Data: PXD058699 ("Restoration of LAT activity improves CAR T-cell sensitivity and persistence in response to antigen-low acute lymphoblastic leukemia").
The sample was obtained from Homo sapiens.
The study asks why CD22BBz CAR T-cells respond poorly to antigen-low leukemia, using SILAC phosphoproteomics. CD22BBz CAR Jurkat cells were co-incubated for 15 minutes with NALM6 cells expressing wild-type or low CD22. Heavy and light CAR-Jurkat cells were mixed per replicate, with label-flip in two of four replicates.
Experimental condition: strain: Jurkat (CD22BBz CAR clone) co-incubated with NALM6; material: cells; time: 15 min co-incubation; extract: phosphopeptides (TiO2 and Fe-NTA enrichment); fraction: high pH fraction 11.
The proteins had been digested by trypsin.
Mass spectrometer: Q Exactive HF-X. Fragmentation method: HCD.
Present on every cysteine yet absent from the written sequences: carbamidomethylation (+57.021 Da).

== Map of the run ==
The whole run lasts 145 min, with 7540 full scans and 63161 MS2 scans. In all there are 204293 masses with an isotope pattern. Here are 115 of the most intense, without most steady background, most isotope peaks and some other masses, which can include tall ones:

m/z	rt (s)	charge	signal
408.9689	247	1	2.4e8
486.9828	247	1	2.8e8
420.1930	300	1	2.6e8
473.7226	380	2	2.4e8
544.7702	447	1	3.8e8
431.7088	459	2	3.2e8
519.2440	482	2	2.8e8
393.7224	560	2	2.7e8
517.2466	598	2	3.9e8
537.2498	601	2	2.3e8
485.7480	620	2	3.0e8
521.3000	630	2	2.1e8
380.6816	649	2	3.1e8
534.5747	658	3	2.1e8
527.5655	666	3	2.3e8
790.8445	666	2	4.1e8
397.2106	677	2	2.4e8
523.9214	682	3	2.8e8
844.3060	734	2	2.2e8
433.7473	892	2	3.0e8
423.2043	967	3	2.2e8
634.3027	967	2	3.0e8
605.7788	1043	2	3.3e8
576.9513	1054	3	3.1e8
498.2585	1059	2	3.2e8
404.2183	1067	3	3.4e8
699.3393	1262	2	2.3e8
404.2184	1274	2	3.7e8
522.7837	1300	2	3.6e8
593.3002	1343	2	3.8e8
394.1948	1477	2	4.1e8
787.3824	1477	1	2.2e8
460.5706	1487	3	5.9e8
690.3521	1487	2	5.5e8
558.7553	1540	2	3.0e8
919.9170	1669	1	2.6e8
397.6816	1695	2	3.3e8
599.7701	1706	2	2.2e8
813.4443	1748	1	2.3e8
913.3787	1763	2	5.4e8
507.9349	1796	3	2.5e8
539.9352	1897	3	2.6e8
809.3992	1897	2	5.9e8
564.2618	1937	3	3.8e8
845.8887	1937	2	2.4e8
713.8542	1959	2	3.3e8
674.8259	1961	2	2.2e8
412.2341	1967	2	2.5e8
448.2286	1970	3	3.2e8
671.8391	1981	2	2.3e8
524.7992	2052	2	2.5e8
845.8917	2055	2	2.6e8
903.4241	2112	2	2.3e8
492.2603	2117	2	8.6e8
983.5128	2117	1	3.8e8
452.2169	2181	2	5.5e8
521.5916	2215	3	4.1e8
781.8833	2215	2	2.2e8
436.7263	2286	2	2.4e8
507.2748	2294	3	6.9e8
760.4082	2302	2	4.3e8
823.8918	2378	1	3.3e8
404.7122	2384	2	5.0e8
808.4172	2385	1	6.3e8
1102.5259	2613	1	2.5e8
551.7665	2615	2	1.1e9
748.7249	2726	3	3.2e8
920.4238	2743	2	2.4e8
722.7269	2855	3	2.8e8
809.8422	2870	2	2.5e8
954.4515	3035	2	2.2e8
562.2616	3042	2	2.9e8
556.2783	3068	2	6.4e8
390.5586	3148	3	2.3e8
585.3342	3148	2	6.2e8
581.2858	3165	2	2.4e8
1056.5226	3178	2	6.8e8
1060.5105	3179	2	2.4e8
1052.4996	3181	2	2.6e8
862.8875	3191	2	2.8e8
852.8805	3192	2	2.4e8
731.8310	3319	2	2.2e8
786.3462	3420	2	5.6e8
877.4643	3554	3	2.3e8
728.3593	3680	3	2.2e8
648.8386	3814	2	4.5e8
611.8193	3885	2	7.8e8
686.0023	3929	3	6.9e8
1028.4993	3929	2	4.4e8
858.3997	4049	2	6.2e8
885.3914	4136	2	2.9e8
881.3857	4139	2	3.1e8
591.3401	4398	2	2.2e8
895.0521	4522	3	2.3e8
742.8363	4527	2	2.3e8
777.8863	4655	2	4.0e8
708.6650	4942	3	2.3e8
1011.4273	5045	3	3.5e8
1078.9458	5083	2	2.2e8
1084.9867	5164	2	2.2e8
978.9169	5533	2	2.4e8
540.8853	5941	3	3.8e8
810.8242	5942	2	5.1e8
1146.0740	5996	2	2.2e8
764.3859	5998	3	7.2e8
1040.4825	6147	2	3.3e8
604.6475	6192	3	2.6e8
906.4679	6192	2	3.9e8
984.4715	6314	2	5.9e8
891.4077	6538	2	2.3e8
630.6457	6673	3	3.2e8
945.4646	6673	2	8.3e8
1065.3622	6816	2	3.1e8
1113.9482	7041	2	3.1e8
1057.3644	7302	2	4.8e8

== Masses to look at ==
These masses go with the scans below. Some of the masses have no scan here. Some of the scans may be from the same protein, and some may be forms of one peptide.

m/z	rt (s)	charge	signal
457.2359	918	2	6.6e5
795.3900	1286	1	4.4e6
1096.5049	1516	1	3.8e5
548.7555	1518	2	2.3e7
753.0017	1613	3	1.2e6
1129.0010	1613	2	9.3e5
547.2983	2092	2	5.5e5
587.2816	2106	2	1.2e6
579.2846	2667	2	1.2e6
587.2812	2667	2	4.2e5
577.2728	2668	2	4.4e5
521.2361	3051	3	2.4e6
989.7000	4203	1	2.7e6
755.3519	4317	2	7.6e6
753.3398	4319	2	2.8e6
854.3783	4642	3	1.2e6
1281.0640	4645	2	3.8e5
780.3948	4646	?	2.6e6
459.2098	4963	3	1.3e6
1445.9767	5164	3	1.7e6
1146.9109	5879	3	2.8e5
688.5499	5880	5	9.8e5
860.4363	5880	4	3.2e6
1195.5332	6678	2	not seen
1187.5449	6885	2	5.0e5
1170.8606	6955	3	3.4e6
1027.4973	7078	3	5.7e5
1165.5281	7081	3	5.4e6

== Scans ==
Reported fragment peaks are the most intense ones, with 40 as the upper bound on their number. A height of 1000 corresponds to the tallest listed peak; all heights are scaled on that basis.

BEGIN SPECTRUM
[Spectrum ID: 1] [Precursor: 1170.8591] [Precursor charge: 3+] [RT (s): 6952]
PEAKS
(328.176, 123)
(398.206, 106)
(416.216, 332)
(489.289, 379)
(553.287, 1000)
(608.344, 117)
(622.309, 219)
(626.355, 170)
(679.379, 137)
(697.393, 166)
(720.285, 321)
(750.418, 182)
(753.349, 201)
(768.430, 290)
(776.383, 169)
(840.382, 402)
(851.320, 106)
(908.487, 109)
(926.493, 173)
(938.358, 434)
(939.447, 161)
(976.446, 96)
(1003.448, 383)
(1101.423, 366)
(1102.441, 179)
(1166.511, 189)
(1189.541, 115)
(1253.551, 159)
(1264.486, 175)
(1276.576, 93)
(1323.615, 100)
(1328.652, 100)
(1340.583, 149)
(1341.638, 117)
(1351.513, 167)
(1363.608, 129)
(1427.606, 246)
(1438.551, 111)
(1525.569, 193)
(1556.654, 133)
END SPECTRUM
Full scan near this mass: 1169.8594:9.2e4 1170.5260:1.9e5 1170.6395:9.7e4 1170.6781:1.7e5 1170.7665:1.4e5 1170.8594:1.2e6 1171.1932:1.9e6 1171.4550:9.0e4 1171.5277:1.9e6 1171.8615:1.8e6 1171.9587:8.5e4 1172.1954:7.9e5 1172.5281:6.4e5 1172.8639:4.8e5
Candidate peptides: {"VSQTPIAAGTGPNFSLSDLESSSYYSMS[+79.9663]PGAM[+15.9949]R[+6.0201]": "99%"}
Protein: Nuclear factor 1 A-type (NFIA, Q12857)
Fragment annotation: 328.176 [y2], 398.206 [b4-H2O], 416.216 [b4], 489.289 [y5-CH4SO], 553.287 [y5], 608.344 [b6-H2O], 622.309 [y6-H3PO4], 626.355 [b6], 679.379 [b7-H2O], 697.393 [b7], 720.285 [y6], 750.418 [b8-H2O], 753.349 [y7-H3PO4], 768.430 [b8], 840.382 [y8-H3PO4], 851.320 [y7], 908.487 [b10-H2O], 926.493 [b10], 938.358 [y8], 1003.448 [y9-H3PO4], 1101.423 [y9], 1166.511 [y10-H3PO4], 1253.551 [y11-H3PO4], 1264.486 [y10], 1340.583 [y12-H3PO4], 1351.513 [y11], 1427.606 [y13-H3PO4], 1438.551 [y12], 1525.569 [y13], 1556.654 [y14-H3PO4]

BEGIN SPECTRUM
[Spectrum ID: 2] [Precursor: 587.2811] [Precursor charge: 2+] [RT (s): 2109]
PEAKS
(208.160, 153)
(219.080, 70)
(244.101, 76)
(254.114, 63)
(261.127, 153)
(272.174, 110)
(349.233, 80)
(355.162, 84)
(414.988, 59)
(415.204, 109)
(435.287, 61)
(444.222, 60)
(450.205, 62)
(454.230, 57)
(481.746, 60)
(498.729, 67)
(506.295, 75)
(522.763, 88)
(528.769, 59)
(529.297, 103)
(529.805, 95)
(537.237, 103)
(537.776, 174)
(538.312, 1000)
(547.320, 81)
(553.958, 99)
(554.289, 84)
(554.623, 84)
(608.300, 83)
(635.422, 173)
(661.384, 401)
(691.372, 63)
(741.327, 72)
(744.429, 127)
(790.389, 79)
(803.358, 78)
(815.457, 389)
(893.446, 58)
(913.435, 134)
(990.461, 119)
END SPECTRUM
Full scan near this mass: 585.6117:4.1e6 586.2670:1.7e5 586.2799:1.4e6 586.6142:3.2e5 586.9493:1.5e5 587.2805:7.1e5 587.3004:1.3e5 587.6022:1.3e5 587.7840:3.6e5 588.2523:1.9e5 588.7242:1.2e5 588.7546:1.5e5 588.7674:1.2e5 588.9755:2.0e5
Candidate peptides: {"IM[+15.9949]AT[+79.9663]PEQVGK[+4.0251]": "99%"}
Protein: X-ray repair cross-complementing protein 6 (XRCC6, P12956)
Fragment annotation: 208.160 [y2], 261.127 [b2], 355.162 [internal PEQ], 415.204 [b4-H3PO4], 435.287 [y4], 454.230 [internal PEQV], 481.746 [y9-H3PO4++], 661.384 [y6], 815.457 [y8-H3PO4], 913.435 [y8]

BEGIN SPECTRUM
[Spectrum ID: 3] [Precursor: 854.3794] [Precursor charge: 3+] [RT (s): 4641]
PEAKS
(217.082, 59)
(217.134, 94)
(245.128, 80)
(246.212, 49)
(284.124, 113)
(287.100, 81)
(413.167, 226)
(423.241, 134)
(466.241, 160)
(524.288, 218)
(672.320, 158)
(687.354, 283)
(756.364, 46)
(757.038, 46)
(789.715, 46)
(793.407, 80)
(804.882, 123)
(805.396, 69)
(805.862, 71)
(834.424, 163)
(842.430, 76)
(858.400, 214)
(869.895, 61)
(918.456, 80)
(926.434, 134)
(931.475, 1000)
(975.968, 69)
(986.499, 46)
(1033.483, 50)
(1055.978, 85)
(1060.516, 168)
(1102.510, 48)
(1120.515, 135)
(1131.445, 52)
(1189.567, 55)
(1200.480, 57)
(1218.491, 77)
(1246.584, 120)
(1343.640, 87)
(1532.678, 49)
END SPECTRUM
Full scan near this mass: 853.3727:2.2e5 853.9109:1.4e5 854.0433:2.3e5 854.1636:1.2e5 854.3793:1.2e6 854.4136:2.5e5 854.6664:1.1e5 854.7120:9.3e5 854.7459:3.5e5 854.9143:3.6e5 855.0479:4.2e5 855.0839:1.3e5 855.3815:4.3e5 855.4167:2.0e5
Candidate peptides: {"LK[+4.0251]S[+79.9663]VEDEMDSPGEEPFYTGQGR[+6.0201]": "99%"}
Protein: Nuclear factor 1 A-type (NFIA, Q12857)
Fragment annotation: 217.134 [internal PF-CO], 245.128 [internal PF], 246.212 [b2], 284.124 [internal PGE], 413.167 [internal PGEE], 423.241 [y4], 466.241 [y8++], 524.288 [y5], 672.320 [y12++], 687.354 [y6], 834.424 [y7], 918.456 [b8-H3PO4], 931.475 [y8], 1033.483 [b9-H3PO4], 1060.516 [y9], 1120.515 [b10-H3PO4], 1189.567 [y10], 1200.480 [b10-H2O], 1218.491 [b10], 1246.584 [y11], 1343.640 [y12], 1532.678 [b14-H3PO4]

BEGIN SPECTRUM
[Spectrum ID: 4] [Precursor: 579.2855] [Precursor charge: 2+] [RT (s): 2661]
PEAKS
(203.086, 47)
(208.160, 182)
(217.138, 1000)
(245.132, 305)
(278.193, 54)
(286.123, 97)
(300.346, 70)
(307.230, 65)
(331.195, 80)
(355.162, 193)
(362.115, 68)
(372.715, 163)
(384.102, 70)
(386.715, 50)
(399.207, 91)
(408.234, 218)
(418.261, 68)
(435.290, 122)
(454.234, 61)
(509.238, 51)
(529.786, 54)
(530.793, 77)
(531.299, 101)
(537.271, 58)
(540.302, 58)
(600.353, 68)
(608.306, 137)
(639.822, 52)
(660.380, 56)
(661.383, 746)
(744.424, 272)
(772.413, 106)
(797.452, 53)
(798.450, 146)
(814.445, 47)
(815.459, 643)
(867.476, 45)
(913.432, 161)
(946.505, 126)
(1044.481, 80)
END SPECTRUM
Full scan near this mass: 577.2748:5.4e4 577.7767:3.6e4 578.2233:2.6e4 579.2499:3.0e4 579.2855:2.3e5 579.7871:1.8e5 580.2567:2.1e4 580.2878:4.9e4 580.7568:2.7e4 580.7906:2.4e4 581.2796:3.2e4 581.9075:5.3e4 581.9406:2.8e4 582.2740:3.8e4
Against scan 2, the neutral mass is about 15.99 Da lighter. Recurring here: that scan's y2, y4, y6 and y8. Shifted by that mass: scan 2's b2 to 245.132.
Candidate peptides: {"IMAT[+79.9663]PEQVGK[+4.0251]": "99%"}
Protein: X-ray repair cross-complementing protein 6 (XRCC6, P12956)
Fragment annotation: 203.086 [internal MA], 208.160 [y2], 217.138 [a2], 245.132 [b2], 307.230 [y3], 331.195 [y6++], 355.162 [internal PEQ], 372.715 [y7-H3PO4++], 384.102 [internal MAT[+79.9663]], 399.207 [b4-H3PO4], 408.234 [y8-H3PO4++], 418.261 [y4-NH3], 435.290 [y4], 454.234 [internal PEQV], 661.383 [y6], 744.424 [y7-H3PO4], 815.459 [y8-H3PO4], 913.432 [y8], 946.505 [y9-H3PO4], 1044.481 [y9]

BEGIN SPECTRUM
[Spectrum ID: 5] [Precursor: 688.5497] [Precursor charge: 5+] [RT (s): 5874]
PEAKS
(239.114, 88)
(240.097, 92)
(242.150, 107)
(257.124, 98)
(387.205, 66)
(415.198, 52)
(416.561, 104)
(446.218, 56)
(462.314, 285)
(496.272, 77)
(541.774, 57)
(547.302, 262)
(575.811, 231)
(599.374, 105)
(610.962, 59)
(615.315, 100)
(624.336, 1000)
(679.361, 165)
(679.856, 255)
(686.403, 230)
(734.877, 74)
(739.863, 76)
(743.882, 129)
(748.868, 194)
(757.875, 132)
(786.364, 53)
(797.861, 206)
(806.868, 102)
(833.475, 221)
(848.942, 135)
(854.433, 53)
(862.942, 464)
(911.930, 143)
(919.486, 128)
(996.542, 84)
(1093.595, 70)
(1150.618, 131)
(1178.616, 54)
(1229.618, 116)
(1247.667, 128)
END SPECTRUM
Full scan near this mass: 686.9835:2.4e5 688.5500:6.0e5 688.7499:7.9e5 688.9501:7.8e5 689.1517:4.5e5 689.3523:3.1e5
Candidate peptides: {"AS[+79.9663]PHATPSTLHFPTSPIIQQPGPYFSHPAIR[+6.0201]": "70%", "ASPHAT[+79.9663]PSTLHFPTSPIIQQPGPYFSHPAIR[+6.0201]": "15%"}
These differ only in where the modification sits.
Protein: Nuclear factor 1 A-type (NFIA, Q12857)
Fragment annotation for the leading candidate: 242.150 [internal IQ], 257.124 [internal QQ], 415.198 [internal PGPY], 416.561 [y11+++], 446.218 [b5-H3PO4], 462.314 [y4], 541.774 [b11-H3PO4++], 547.302 [y9++], 575.811 [y10++], 599.374 [y5], 615.315 [b12-H3PO4++], 624.336 [y11++], 679.361 [y12-H2O++], 679.856 [y12-NH3++], 686.403 [y6], 743.882 [y13-NH3++], 757.875 [b15-H3PO4++], 797.861 [b15-H2O++], 806.868 [b15++], 833.475 [y7], 862.942 [b17-H3PO4++], 911.930 [b17++], 919.486 [b18-H3PO4++], 996.542 [y8], 1093.595 [y9], 1150.618 [y10], 1229.618 [b12-H3PO4], 1247.667 [y11]

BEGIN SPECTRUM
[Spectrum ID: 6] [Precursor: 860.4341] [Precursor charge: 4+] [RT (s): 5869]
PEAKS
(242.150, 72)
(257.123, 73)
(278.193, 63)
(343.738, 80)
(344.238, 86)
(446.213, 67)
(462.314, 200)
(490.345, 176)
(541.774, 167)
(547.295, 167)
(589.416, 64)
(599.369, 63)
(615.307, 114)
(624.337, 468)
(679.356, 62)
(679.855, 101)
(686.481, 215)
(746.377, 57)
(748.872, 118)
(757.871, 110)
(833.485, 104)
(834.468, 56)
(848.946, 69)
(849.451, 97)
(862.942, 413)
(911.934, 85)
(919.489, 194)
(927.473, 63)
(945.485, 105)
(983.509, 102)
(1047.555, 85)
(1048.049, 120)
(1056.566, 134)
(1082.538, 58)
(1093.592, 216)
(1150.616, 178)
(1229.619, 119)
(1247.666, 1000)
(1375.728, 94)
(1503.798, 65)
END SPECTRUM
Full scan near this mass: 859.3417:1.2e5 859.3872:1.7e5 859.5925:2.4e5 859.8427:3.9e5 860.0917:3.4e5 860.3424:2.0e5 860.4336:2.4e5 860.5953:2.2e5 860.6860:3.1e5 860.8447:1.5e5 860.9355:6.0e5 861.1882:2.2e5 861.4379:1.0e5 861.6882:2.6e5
Candidate peptides: {"AS[+79.9663]PHATPSTLHFPTSPIIQQPGPYFSHPAIR[+6.0201]": "70%", "ASPHAT[+79.9663]PSTLHFPTSPIIQQPGPYFSHPAIR[+6.0201]": "10%"}
These differ only in where the modification sits.
Protein: Nuclear factor 1 A-type (NFIA, Q12857)
Fragment annotation for the leading candidate: 242.150 [internal IQ], 257.123 [internal QQ], 446.213 [b5-H3PO4], 462.314 [y4], 541.774 [b11-H3PO4++], 547.295 [y9++], 599.369 [y5], 615.307 [b12-H3PO4++], 624.337 [y11++], 679.356 [y12-H2O++], 679.855 [y12-NH3++], 757.871 [b15-H3PO4++], 833.485 [y7], 862.942 [b17-H3PO4++], 911.934 [b17++], 919.489 [b18-H3PO4++], 945.485 [b10-H3PO4], 983.509 [b19-H3PO4++], 1047.555 [b20-H3PO4++], 1048.049 [y19-NH3++], 1056.566 [y19++], 1082.538 [b11-H3PO4], 1093.592 [y9], 1150.616 [y10], 1229.619 [b12-H3PO4], 1247.666 [y11], 1375.728 [y12], 1503.798 [y13]

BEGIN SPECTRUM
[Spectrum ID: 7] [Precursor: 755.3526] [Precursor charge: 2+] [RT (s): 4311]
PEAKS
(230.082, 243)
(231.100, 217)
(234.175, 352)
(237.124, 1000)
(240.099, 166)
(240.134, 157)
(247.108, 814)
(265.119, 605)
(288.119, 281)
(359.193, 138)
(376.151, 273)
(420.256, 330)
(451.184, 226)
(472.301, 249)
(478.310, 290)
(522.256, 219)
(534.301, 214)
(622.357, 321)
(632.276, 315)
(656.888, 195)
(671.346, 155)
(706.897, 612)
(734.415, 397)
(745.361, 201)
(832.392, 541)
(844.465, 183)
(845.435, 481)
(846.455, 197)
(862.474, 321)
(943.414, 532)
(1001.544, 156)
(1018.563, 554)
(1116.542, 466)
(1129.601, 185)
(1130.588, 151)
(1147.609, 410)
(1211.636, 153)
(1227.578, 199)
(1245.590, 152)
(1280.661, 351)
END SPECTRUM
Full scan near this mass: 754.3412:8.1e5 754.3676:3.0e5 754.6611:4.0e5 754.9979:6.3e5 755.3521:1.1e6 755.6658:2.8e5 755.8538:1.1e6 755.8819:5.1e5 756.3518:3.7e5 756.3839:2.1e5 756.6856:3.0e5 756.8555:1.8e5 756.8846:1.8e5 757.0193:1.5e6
Candidate peptides: {"YTEGVQSLNWT[+79.9663]K[+4.0251]": "99%"}
Protein: FACT complex subunit SPT16 (SUPT16H, Q9Y5B9)
Fragment annotation: 231.100 [internal TE], 234.175 [y2-H3PO4], 237.124 [a2], 247.108 [b2-H2O], 265.119 [b2], 288.119 [internal TEG], 376.151 [b3-H2O], 420.256 [y3-H3PO4], 451.184 [b4], 534.301 [y4-H3PO4], 632.276 [y4], 734.415 [y6-H3PO4], 745.361 [y5], 832.392 [y6], 862.474 [y7-H3PO4], 1018.563 [y9-H3PO4], 1116.542 [y9], 1147.609 [y10-H3PO4], 1227.578 [y10-H2O], 1245.590 [y10]

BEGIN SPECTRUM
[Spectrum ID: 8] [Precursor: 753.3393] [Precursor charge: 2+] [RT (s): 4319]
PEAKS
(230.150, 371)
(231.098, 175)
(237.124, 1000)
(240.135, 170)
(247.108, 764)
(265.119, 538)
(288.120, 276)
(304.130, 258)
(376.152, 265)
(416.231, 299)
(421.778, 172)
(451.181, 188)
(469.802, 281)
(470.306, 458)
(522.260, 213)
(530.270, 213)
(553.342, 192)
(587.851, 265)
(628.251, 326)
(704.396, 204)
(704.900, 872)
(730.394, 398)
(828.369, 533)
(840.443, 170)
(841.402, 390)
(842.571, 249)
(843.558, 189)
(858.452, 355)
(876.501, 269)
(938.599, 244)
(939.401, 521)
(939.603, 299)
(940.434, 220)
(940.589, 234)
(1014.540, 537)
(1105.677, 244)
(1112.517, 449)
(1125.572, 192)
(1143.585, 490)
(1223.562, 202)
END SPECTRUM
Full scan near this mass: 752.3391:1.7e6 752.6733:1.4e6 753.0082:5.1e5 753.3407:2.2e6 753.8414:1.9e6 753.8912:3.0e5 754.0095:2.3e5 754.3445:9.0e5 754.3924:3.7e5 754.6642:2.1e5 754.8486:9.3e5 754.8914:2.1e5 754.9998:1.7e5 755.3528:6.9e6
Relative to scan 7, this peptide measures about 4.03 Da lighter. Recurring here: that scan's b2 and b4. Shifted by that mass: scan 7's y4 to 628.251, y6 to 828.369, y9 to 1112.517.
Candidate peptides: {"YTEGVQSLNWT[+79.9663]K": "99%"}
Protein: FACT complex subunit SPT16 (SUPT16H, Q9Y5B9)
Fragment annotation: 230.150 [y2-H3PO4], 231.098 [internal TE], 237.124 [a2], 247.108 [b2-H2O], 265.119 [b2], 288.120 [internal TEG], 376.152 [b3-H2O], 416.231 [y3-H3PO4], 451.181 [b4], 530.270 [y4-H3PO4], 628.251 [y4], 730.394 [y6-H3PO4], 828.369 [y6], 858.452 [y7-H3PO4], 939.401 [y7-NH3], 1014.540 [y9-H3PO4], 1112.517 [y9], 1143.585 [y10-H3PO4]

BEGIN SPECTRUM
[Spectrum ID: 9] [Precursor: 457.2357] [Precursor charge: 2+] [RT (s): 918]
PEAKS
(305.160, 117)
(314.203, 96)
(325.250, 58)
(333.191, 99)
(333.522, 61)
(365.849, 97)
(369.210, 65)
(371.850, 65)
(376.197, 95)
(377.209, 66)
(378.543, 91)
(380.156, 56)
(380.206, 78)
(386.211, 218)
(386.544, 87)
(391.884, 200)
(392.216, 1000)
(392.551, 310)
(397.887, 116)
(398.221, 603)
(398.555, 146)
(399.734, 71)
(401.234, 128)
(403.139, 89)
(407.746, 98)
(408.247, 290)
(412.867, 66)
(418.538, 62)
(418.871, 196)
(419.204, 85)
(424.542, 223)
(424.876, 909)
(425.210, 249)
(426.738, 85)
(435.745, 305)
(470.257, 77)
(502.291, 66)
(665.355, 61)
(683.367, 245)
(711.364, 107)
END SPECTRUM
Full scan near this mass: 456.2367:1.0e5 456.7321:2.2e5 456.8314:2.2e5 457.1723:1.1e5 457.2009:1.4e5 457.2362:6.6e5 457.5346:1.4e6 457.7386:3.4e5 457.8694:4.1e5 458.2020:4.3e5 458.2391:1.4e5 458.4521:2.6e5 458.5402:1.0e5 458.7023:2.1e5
Candidate peptides: {"K[+4.0251]S[+79.9663]NVSYK[+4.0251]": "85%"}
Protein: FACT complex subunit SPT16 (SUPT16H, Q9Y5B9)
Fragment annotation: 314.203 [y2], 401.234 [y3], 408.247 [prec-H3PO4++], 502.291 [b5-H3PO4], 665.355 [b6-H3PO4], 683.367 [y6-H3PO4]

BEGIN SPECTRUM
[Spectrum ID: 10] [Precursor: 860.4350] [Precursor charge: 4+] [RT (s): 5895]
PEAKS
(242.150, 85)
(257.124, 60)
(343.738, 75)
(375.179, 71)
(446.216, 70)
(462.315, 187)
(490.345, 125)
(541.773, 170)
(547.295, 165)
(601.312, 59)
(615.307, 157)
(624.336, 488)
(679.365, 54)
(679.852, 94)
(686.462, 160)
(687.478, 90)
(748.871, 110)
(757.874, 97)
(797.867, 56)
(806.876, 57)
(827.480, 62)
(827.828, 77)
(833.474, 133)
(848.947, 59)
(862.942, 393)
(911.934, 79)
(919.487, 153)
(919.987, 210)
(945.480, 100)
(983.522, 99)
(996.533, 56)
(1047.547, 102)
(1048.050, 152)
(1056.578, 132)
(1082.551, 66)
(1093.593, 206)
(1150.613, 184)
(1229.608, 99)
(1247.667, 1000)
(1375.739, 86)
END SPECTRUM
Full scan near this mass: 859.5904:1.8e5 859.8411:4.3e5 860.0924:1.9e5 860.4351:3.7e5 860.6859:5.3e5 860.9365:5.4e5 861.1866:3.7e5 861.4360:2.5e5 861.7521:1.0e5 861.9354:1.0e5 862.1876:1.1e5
Candidate peptides: {"AS[+79.9663]PHATPSTLHFPTSPIIQQPGPYFSHPAIR[+6.0201]": "90%", "ASPHAT[+79.9663]PSTLHFPTSPIIQQPGPYFSHPAIR[+6.0201]": "5%"}
These differ only in where the modification sits.
Protein: Nuclear factor 1 A-type (NFIA, Q12857)
Fragment annotation for the leading candidate: 242.150 [internal IQ], 257.124 [internal QQ], 375.179 [b4-H3PO4], 446.216 [b5-H3PO4], 462.315 [y4], 541.773 [b11-H3PO4++], 547.295 [y9++], 615.307 [b12-H3PO4++], 624.336 [y11++], 679.365 [y12-H2O++], 679.852 [y12-NH3++], 757.874 [b15-H3PO4++], 797.867 [b15-H2O++], 833.474 [y7], 862.942 [b17-H3PO4++], 911.934 [b17++], 919.487 [b18-H3PO4++], 919.987 [b18-H3PO4++ isotope], 945.480 [b10-H3PO4], 983.522 [b19-H3PO4++], 996.533 [y8], 1047.547 [b20-H3PO4++], 1048.050 [y19-NH3++], 1056.578 [y19++], 1082.551 [b11-H3PO4], 1093.593 [y9], 1150.613 [y10], 1229.608 [b12-H3PO4], 1247.667 [y11], 1375.739 [y12]

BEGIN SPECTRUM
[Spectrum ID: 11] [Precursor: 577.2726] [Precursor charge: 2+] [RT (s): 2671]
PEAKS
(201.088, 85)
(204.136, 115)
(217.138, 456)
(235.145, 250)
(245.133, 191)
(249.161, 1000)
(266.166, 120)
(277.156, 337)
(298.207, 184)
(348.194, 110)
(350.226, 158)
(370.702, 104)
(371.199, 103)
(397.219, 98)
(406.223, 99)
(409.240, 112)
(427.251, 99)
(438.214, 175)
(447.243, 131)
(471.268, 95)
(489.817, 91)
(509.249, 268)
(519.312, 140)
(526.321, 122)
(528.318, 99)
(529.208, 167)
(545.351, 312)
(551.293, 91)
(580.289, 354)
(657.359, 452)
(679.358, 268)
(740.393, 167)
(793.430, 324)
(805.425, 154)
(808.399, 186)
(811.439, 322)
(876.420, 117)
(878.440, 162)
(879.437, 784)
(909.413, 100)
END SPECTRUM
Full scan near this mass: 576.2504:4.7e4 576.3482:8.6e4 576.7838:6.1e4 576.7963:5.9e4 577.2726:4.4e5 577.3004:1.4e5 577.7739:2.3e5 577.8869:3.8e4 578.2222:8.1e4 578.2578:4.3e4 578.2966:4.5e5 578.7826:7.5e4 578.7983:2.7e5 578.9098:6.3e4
Relative to scan 4, this peptide measures about 4.03 Da lighter. The peaks in common include scan 4's b2. Moved by the same mass: that scan's y2 to 204.136, y6 to 657.359, y8 to 909.413.
Candidate peptides: {"IMAT[+79.9663]PEQVGK": "90%"}
Protein: X-ray repair cross-complementing protein 6 (XRCC6, P12956)
Fragment annotation: 204.136 [y2], 217.138 [a2], 245.133 [b2], 370.702 [y7-H3PO4++], 406.223 [y8-H3PO4++], 657.359 [y6], 740.393 [y7-H3PO4], 811.439 [y8-H3PO4], 909.413 [y8]

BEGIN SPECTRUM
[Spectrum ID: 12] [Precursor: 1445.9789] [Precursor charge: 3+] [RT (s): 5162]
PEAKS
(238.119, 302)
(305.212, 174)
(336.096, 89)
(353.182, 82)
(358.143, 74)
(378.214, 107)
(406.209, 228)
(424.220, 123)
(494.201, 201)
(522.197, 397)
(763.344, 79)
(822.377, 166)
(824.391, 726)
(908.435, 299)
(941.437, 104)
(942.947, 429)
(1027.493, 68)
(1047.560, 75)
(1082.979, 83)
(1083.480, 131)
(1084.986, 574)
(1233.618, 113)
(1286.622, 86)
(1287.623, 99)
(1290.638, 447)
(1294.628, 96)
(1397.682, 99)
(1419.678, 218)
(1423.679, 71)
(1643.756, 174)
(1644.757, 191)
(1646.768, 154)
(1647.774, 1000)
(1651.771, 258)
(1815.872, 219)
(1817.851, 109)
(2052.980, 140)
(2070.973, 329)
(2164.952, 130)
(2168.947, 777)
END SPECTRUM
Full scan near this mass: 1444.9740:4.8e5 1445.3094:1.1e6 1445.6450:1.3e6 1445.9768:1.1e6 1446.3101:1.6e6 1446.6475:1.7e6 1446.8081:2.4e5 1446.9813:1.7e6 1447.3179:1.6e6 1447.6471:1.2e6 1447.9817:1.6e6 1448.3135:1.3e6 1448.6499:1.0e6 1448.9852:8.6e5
Candidate peptides: none found

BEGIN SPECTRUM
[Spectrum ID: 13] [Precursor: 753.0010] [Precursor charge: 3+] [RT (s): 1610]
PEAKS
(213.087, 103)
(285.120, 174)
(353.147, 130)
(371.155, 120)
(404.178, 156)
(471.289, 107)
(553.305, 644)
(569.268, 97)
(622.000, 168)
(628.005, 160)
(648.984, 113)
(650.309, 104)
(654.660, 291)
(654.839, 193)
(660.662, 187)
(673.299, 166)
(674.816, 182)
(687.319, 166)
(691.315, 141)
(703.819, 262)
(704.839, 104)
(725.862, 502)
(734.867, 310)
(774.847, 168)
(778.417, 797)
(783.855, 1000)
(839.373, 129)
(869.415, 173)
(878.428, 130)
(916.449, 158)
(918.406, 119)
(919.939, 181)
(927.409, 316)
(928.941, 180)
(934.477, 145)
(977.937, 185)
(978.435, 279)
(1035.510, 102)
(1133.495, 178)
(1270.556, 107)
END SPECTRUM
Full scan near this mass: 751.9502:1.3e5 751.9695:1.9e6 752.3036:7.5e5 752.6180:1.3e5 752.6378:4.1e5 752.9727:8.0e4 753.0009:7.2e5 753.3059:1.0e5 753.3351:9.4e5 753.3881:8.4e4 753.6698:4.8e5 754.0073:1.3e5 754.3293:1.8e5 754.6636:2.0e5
Candidate peptides: {"SSQTGTEPGAAHTSS[+79.9663]PQPSTSR[+6.0201]": "80%", "SSQTGTEPGAAHTS[+79.9663]SPQPSTSR[+6.0201]": "5%"}
These differ only in where the modification sits.
Protein: Activating molecule in BECN1-regulated autophagy protein 1 (AMBRA1, Q9C0C7)
Fragment annotation for the leading candidate: 285.120 [b3-H2O], 404.178 [b4], 553.305 [y5], 734.867 [y15-H3PO4++], 774.847 [y15-H2O++], 778.417 [y7], 783.855 [y15++], 839.373 [y16-H2O++], 878.428 [y18-H3PO4++], 918.406 [y18-H2O++], 927.409 [y18++], 928.941 [y19-H3PO4++], 934.477 [y9-H3PO4], 977.937 [y19++], 978.435 [y19++ isotope], 1035.510 [y10-H3PO4], 1133.495 [y10], 1270.556 [y11]

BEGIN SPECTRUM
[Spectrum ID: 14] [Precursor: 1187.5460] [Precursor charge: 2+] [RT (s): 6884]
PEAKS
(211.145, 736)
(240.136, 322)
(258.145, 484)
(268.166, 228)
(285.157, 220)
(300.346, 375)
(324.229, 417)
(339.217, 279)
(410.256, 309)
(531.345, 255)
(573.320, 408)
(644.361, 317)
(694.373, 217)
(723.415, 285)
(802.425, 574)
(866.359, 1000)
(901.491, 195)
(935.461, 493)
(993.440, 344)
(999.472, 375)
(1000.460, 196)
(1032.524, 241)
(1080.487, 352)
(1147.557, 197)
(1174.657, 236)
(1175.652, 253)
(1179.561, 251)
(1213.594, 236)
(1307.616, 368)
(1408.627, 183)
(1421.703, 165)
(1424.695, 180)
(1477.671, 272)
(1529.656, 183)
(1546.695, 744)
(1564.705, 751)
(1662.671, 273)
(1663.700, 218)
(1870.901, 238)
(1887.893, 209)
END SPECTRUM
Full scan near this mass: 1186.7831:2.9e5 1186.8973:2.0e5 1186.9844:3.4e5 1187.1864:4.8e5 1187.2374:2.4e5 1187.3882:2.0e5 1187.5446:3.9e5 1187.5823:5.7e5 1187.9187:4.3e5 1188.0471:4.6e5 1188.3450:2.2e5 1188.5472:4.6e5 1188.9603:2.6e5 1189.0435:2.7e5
Candidate peptides: {"VASMPLISS[+79.9663]TCDMVSAAYASTK[+4.0251]": "75%", "VASMPLIS[+79.9663]STCDMVSAAYASTK[+4.0251]": "15%", "VASMPLISST[+79.9663]CDMVSAAYASTK[+4.0251]": "10%"}
These differ only in where the modification sits.
Protein: Perilipin-3 (PLIN3, O60664)
Fragment annotation for the leading candidate: 211.145 [internal PL], 240.136 [b3-H2O], 258.145 [b3], 324.229 [internal PLI], 339.217 [y3], 410.256 [y4], 573.320 [y5], 644.361 [y6], 802.425 [y8], 901.491 [y9], 993.440 [y18++], 1032.524 [y10], 1147.557 [y11], 1307.616 [y12], 1408.627 [y13], 1477.671 [y14-H3PO4], 1564.705 [y15-H3PO4], 1662.671 [y15], 1887.893 [y18-H3PO4]

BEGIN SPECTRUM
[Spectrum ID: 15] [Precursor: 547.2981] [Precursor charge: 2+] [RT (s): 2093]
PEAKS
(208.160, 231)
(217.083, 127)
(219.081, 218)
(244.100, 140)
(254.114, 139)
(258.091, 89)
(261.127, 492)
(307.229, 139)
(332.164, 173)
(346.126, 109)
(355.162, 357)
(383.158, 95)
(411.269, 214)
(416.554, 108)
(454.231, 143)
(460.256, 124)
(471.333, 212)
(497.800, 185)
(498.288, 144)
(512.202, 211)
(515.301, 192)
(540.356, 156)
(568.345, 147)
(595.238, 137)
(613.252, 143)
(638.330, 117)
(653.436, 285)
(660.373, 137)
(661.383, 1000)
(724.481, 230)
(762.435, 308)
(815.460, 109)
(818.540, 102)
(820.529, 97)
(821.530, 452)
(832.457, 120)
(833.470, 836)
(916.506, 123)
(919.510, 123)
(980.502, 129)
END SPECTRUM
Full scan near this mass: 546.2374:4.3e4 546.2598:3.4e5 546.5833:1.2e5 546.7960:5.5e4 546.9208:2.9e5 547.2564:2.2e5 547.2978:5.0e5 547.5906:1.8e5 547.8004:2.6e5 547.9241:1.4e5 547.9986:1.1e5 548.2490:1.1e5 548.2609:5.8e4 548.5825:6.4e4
Against scan 2, this peptide measures about 79.97 Da lighter. Shared peaks include that scan's b2, y2 and y6. Shifted by that mass: scan 2's y8 to 833.470.
Candidate peptides: {"IM[+15.9949]ATPEQVGK[+4.0251]": "99%"}
Protein: X-ray repair cross-complementing protein 6 (XRCC6, P12956)
Fragment annotation: 208.160 [y2], 261.127 [b2], 307.229 [y3], 332.164 [b3], 355.162 [internal PEQ], 454.231 [internal PEQV], 515.301 [prec-CH4SO++], 661.383 [y6], 762.435 [y7], 815.460 [y8-H2O], 833.470 [y8], 916.506 [y9-CH4SO], 980.502 [y9]

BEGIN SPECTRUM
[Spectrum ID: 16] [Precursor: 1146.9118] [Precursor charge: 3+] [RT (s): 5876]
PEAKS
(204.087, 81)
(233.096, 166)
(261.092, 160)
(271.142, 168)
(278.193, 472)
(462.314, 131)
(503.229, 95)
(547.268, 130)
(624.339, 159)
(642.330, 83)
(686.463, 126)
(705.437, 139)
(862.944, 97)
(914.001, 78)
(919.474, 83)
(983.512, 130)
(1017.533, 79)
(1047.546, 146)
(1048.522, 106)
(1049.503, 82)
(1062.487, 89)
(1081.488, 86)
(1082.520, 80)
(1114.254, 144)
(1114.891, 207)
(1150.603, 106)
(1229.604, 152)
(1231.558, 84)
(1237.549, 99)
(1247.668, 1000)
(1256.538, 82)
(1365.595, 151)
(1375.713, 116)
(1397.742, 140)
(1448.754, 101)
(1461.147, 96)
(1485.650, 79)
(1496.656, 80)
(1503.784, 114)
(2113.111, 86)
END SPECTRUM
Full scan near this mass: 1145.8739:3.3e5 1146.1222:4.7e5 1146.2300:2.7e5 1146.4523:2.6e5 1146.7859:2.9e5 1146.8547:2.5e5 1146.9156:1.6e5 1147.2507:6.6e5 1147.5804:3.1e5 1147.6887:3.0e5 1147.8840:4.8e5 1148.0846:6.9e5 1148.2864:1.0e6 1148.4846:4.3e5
Same neutral mass as scan 10, at another charge and at about the same time. Shared peaks include scan 10's y4, y10, y11, y11++ and y12.
Candidate peptides: {"AS[+79.9663]PHATPSTLHFPTSPIIQQPGPYFSHPAIR[+6.0201]": "55%", "ASPHAT[+79.9663]PSTLHFPTSPIIQQPGPYFSHPAIR[+6.0201]": "30%"}
These differ only in where the modification sits.
Protein: Nuclear factor 1 A-type (NFIA, Q12857)
Fragment annotation for the leading candidate: 462.314 [y4], 547.268 [b6-H3PO4], 624.339 [y11++], 862.944 [b17-H3PO4++], 914.001 [y16++], 919.474 [b18-H3PO4++], 983.512 [b19-H3PO4++], 1047.546 [b20-H3PO4++], 1082.520 [b11-H3PO4], 1114.254 [prec-H3PO4+++], 1150.603 [y10], 1229.604 [b12-H3PO4], 1247.668 [y11], 1375.713 [y12], 1397.742 [y25++], 1503.784 [y13]

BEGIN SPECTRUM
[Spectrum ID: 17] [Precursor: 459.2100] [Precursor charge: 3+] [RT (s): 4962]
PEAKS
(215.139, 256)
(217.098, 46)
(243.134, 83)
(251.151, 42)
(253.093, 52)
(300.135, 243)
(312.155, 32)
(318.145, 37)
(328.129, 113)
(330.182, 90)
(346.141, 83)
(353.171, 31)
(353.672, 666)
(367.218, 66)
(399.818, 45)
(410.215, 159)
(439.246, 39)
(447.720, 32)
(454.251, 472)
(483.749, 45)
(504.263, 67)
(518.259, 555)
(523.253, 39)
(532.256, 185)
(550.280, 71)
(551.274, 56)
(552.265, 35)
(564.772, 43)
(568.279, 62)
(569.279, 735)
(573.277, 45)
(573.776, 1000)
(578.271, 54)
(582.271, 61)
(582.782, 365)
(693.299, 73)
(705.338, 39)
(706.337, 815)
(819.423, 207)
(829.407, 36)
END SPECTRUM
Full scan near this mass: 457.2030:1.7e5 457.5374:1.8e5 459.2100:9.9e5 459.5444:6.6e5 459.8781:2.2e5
Candidate peptides: {"LES[+79.9663]FLHDSWR[+6.0201]": "99%"}
Protein: Ribosomal protein uL30-like (RPL7L1, Q6DKI1)
Fragment annotation: 215.139 [a2], 243.134 [b2], 251.151 [internal LH], 253.093 [internal HD], 312.155 [b3-H3PO4], 353.672 [y5++], 367.218 [y2], 410.215 [y6++], 454.251 [y3], 483.749 [y7++], 518.259 [y8-H3PO4++], 569.279 [y4], 582.782 [y9-H3PO4++], 706.337 [y5], 819.423 [y6]

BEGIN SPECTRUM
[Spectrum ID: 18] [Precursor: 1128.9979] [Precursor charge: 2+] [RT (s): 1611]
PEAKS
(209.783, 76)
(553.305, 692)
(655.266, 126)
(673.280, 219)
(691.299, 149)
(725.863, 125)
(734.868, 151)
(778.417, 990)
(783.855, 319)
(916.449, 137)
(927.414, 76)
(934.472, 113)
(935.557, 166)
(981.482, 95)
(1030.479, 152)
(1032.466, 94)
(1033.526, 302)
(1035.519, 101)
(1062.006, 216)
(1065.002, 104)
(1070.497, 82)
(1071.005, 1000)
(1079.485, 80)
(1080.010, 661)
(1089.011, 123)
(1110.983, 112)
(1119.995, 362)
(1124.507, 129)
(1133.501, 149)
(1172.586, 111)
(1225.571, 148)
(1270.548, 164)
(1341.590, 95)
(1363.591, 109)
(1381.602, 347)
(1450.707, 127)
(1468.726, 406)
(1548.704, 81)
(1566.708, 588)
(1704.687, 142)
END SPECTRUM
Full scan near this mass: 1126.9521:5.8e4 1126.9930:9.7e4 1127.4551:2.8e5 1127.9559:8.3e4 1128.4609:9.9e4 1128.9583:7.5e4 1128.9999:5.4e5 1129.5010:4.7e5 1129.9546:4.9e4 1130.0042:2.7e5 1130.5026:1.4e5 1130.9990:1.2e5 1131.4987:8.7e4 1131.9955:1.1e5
Candidate peptides: {"SSQTGTEPGAAHTSS[+79.9663]PQPSTSR[+6.0201]": "80%", "SSQTGTEPGAAHTS[+79.9663]SPQPSTSR[+6.0201]": "5%"}
These differ only in where the modification sits.
Protein: Activating molecule in BECN1-regulated autophagy protein 1 (AMBRA1, Q9C0C7)
Fragment annotation for the leading candidate: 553.305 [y5], 673.280 [b7-H2O], 691.299 [b7], 734.868 [y15-H3PO4++], 778.417 [y7], 783.855 [y15++], 927.414 [y18++], 934.472 [y9-H3PO4], 1035.519 [y10-H3PO4], 1080.010 [prec-H3PO4++], 1119.995 [prec-H2O++], 1124.507 [b12], 1133.501 [y10], 1172.586 [y11-H3PO4], 1270.548 [y11], 1341.590 [y12], 1381.602 [b15-H3PO4], 1468.726 [y15-H3PO4], 1548.704 [y15-H2O], 1566.708 [y15], 1704.687 [b17]

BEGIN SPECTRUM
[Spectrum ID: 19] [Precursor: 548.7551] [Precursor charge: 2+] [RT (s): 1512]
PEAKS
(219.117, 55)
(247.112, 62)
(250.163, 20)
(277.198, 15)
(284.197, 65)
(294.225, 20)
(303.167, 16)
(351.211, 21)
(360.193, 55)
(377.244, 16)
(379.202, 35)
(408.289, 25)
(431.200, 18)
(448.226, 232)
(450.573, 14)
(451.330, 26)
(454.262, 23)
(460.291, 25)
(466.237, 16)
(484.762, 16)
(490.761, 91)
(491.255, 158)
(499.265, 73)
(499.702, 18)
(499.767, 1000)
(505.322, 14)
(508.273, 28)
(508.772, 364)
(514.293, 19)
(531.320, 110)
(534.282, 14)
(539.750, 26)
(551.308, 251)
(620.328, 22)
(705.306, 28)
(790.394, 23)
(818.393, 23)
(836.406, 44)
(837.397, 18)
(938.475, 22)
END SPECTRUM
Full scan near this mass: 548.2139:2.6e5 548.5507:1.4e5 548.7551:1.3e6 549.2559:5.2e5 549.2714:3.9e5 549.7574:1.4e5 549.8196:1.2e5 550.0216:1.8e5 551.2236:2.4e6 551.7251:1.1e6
Candidate peptides: {"R[+6.0201]SES[+79.9663]PCLR[+6.0201]": "99%"}
Protein: DNA-binding protein SATB2 (SATB2, Q9UPW6)
Fragment annotation: 250.163 [b2], 277.198 [y2-NH3], 294.225 [y2], 351.211 [a3], 379.202 [b3], 448.226 [b4-H3PO4], 454.262 [y3], 499.767 [prec-H3PO4++], 534.282 [y4-NH3], 539.750 [prec-H2O++], 551.308 [y4], 620.328 [y5-H3PO4], 705.306 [b6-H3PO4], 818.393 [b7-H3PO4], 836.406 [y7-H3PO4]

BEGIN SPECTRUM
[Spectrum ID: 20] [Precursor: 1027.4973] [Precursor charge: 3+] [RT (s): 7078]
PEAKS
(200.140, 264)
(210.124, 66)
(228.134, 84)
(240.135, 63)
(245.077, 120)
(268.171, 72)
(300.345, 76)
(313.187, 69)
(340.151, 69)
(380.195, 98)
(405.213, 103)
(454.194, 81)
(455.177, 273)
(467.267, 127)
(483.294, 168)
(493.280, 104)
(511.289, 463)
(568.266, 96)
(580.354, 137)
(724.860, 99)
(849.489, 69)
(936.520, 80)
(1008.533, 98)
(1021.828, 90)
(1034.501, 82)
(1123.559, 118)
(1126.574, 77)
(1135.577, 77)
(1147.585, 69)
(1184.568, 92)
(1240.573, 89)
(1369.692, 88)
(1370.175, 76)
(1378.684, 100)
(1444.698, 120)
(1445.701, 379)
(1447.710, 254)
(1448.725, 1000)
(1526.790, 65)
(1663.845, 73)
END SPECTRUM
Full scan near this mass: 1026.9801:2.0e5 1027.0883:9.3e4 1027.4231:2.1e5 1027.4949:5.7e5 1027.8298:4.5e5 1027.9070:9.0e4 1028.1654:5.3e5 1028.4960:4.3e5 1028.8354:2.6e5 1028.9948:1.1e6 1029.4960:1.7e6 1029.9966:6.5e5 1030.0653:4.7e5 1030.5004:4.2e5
Candidate peptides: {"QVEDLQATFSSIHSFQDLSSS[+79.9663]ILAQSR[+6.0201]": "40%", "QVEDLQATFSSIHSFQDLSS[+79.9663]SILAQSR[+6.0201]": "40%", "QVEDLQATFSSIHSFQDLS[+79.9663]SSILAQSR[+6.0201]": "5%"}
These differ only in where the modification sits.
Protein: Perilipin-3 (PLIN3, O60664)
Fragment annotation for the leading candidate: 200.140 [a2], 210.124 [b2-H2O], 228.134 [b2], 268.171 [y2], 313.187 [internal LQA], 340.151 [b3-NH3], 454.194 [b4-H2O], 455.177 [b4-NH3], 467.267 [y4], 568.266 [b5-NH3], 580.354 [y5], 849.489 [y8-H3PO4], 936.520 [y9-H3PO4], 1021.828 [prec-NH3+++], 1034.501 [y9], 1135.577 [y21-H3PO4++], 1147.585 [y10], 1184.568 [y21++], 1526.790 [y14-H3PO4], 1663.845 [y15-H3PO4]

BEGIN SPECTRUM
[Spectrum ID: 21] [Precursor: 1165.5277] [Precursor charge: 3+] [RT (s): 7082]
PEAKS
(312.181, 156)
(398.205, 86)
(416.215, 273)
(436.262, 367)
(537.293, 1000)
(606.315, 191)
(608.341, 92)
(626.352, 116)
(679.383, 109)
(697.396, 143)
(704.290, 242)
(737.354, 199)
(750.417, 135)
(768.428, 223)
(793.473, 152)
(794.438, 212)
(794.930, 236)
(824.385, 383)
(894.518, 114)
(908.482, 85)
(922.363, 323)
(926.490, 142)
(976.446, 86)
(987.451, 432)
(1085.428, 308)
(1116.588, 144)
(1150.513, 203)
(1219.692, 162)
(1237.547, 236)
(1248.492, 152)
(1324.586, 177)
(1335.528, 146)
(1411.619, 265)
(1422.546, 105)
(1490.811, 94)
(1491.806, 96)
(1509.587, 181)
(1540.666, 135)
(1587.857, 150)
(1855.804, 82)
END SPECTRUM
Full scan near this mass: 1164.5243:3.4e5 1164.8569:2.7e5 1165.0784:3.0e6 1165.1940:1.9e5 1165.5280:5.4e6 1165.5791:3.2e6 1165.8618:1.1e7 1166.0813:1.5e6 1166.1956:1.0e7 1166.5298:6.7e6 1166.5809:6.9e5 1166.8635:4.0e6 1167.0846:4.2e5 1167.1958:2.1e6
Compared with scan 1, this peptide measures about 15.99 Da lighter. Recurring here: that scan's b4, b6, b7, b8 and b10. Moved by the same mass: that scan's y2 to 312.181, y5 to 537.293, y6 to 704.290, y8 to 922.363, y9 to 1085.428.
Candidate peptides: {"VSQTPIAAGTGPNFSLSDLESSSYYSMS[+79.9663]PGAMR[+6.0201]": "99%"}
Protein: Nuclear factor 1 A-type (NFIA, Q12857)
Fragment annotation: 312.181 [y2], 398.205 [b4-H2O], 416.215 [b4], 537.293 [y5], 606.315 [y6-H3PO4], 608.341 [b6-H2O], 626.352 [b6], 679.383 [b7-H2O], 697.396 [b7], 704.290 [y6], 737.354 [y7-H3PO4], 750.417 [b8-H2O], 768.428 [b8], 824.385 [y8-H3PO4], 908.482 [b10-H2O], 922.363 [y8], 926.490 [b10], 987.451 [y9-H3PO4], 1085.428 [y9], 1150.513 [y10-H3PO4], 1237.547 [y11-H3PO4], 1248.492 [y10], 1324.586 [y12-H3PO4], 1335.528 [y11], 1411.619 [y13-H3PO4], 1422.546 [y12], 1509.587 [y13], 1540.666 [y14-H3PO4], 1855.804 [y17-H3PO4]

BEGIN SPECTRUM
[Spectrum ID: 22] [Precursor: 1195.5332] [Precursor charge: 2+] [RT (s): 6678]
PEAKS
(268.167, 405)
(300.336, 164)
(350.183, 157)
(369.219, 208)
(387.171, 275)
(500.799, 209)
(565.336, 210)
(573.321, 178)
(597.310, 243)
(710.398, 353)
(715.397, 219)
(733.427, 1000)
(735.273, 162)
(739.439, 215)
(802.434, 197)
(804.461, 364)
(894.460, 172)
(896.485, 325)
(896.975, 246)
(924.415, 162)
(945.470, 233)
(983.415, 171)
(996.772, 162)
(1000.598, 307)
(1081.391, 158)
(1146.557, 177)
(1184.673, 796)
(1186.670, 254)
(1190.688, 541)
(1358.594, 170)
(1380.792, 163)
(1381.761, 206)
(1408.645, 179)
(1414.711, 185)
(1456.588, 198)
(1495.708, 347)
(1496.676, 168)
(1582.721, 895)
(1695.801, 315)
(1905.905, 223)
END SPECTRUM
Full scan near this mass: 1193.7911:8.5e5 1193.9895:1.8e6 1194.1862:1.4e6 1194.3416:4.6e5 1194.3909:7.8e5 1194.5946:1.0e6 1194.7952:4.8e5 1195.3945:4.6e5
Candidate peptides: {"VAS[+79.9663]M[+15.9949]PLISSTCDMVSAAYASTK[+4.0251]": "90%"}
Protein: Perilipin-3 (PLIN3, O60664)
Fragment annotation: 387.171 [b4-H3PO4], 573.321 [y5], 597.310 [b6-H3PO4], 710.398 [b7-H3PO4], 715.397 [y7], 802.434 [y8], 1146.557 [prec-H3PO4++], 1408.645 [y13], 1582.721 [y15], 1695.801 [y16]

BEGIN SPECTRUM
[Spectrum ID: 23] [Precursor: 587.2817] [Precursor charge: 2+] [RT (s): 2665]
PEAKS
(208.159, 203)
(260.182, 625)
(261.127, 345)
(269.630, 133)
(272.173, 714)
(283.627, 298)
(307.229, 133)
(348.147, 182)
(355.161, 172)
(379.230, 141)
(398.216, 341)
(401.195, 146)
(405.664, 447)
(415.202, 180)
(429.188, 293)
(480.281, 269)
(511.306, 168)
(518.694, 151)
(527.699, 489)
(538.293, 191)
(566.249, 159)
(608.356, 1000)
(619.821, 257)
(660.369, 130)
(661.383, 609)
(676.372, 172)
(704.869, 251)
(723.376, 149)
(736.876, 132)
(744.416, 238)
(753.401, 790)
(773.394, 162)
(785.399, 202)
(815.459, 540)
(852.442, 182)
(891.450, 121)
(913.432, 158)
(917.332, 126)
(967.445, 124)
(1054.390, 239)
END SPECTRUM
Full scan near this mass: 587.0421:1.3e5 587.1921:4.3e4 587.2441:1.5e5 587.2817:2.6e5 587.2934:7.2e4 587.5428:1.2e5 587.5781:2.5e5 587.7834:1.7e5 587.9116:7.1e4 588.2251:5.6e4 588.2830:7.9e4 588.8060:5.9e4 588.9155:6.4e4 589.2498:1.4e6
The same precursor as scan 2, but 9 min later. Shared peaks include scan 2's b2, y2, y6 and y8.
Candidate peptides: {"IM[+15.9949]AT[+79.9663]PEQVGK[+4.0251]": "99%"}
Protein: X-ray repair cross-complementing protein 6 (XRCC6, P12956)
Fragment annotation: 208.159 [y2], 261.127 [b2], 307.229 [y3], 355.161 [internal PEQ], 415.202 [b4-H3PO4], 538.293 [prec-H3PO4++], 661.383 [y6], 744.416 [y7-H3PO4], 815.459 [y8-H3PO4], 913.432 [y8]

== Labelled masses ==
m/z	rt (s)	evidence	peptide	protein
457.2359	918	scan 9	K[+4.0251]S[+79.9663]NVSYK[+4.0251]	SUPT16H
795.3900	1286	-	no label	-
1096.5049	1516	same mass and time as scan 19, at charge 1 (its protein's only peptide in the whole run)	R[+6.0201]SES[+79.9663]PCLR[+6.0201]	SATB2 (rests on one peptide)
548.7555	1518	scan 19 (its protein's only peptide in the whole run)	R[+6.0201]SES[+79.9663]PCLR[+6.0201]	SATB2 (rests on one peptide)
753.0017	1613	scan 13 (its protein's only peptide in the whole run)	SSQTGTEPGAAHTSS[+79.9663]PQPSTSR[+6.0201] (site uncertain)	AMBRA1 (rests on one peptide)
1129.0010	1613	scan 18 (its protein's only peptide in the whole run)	SSQTGTEPGAAHTSS[+79.9663]PQPSTSR[+6.0201] (site uncertain)	AMBRA1 (rests on one peptide)
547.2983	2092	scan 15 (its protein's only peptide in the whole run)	IM[+15.9949]ATPEQVGK[+4.0251]	XRCC6 (rests on one peptide)
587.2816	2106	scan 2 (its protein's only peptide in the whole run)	IM[+15.9949]AT[+79.9663]PEQVGK[+4.0251]	XRCC6 (rests on one peptide)
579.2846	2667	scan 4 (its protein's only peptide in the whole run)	IMAT[+79.9663]PEQVGK[+4.0251]	XRCC6 (rests on one peptide)
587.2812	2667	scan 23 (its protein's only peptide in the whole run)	IM[+15.9949]AT[+79.9663]PEQVGK[+4.0251]	XRCC6 (rests on one peptide)
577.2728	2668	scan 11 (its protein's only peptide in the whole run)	IMAT[+79.9663]PEQVGK	XRCC6 (rests on one peptide)
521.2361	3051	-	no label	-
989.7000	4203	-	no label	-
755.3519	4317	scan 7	YTEGVQSLNWT[+79.9663]K[+4.0251]	SUPT16H
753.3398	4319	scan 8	YTEGVQSLNWT[+79.9663]K	SUPT16H
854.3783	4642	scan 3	LK[+4.0251]S[+79.9663]VEDEMDSPGEEPFYTGQGR[+6.0201]	NFIA
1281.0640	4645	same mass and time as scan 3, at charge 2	LK[+4.0251]S[+79.9663]VEDEMDSPGEEPFYTGQGR[+6.0201]	NFIA
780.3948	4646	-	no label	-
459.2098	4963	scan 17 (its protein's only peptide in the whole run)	LES[+79.9663]FLHDSWR[+6.0201]	RPL7L1 (rests on one peptide)
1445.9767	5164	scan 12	no label	-
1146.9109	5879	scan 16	AS[+79.9663]PHATPSTLHFPTSPIIQQPGPYFSHPAIR[+6.0201] (site uncertain)	NFIA
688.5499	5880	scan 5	AS[+79.9663]PHATPSTLHFPTSPIIQQPGPYFSHPAIR[+6.0201] (site uncertain)	NFIA
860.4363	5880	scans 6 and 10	AS[+79.9663]PHATPSTLHFPTSPIIQQPGPYFSHPAIR[+6.0201] (site uncertain)	NFIA
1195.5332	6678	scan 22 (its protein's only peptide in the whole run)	VAS[+79.9663]M[+15.9949]PLISSTCDMVSAAYASTK[+4.0251]	PLIN3 (rests on one peptide)
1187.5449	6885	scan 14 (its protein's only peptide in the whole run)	VASMPLISS[+79.9663]TCDMVSAAYASTK[+4.0251] (site uncertain)	PLIN3 (rests on one peptide)
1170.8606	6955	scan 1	VSQTPIAAGTGPNFSLSDLESSSYYSMS[+79.9663]PGAM[+15.9949]R[+6.0201]	NFIA
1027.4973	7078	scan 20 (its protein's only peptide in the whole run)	QVEDLQATFSSIHSFQDLSSS[+79.9663]ILAQSR[+6.0201] (site uncertain)	PLIN3 (rests on one peptide)
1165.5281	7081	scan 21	VSQTPIAAGTGPNFSLSDLESSSYYSMS[+79.9663]PGAMR[+6.0201]	NFIA

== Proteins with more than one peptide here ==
- Scans 1, 3, 5, 6, 10, 16 and 21: 3 peptides of Nuclear factor 1 A-type (NFIA, Q12857). These scans cover residues 231-263, 278-299 and 359-389 of its 509 residues.
- Scans 7, 8 and 9: 2 peptides of FACT complex subunit SPT16 (SUPT16H, Q9Y5B9). These scans cover residues 507-513 and 893-904 of its 1047 residues.
- Scans 14, 20 and 22: 2 peptides of Perilipin-3 (PLIN3, O60664). These scans cover residues 29-50 and 365-391 of its 434 residues.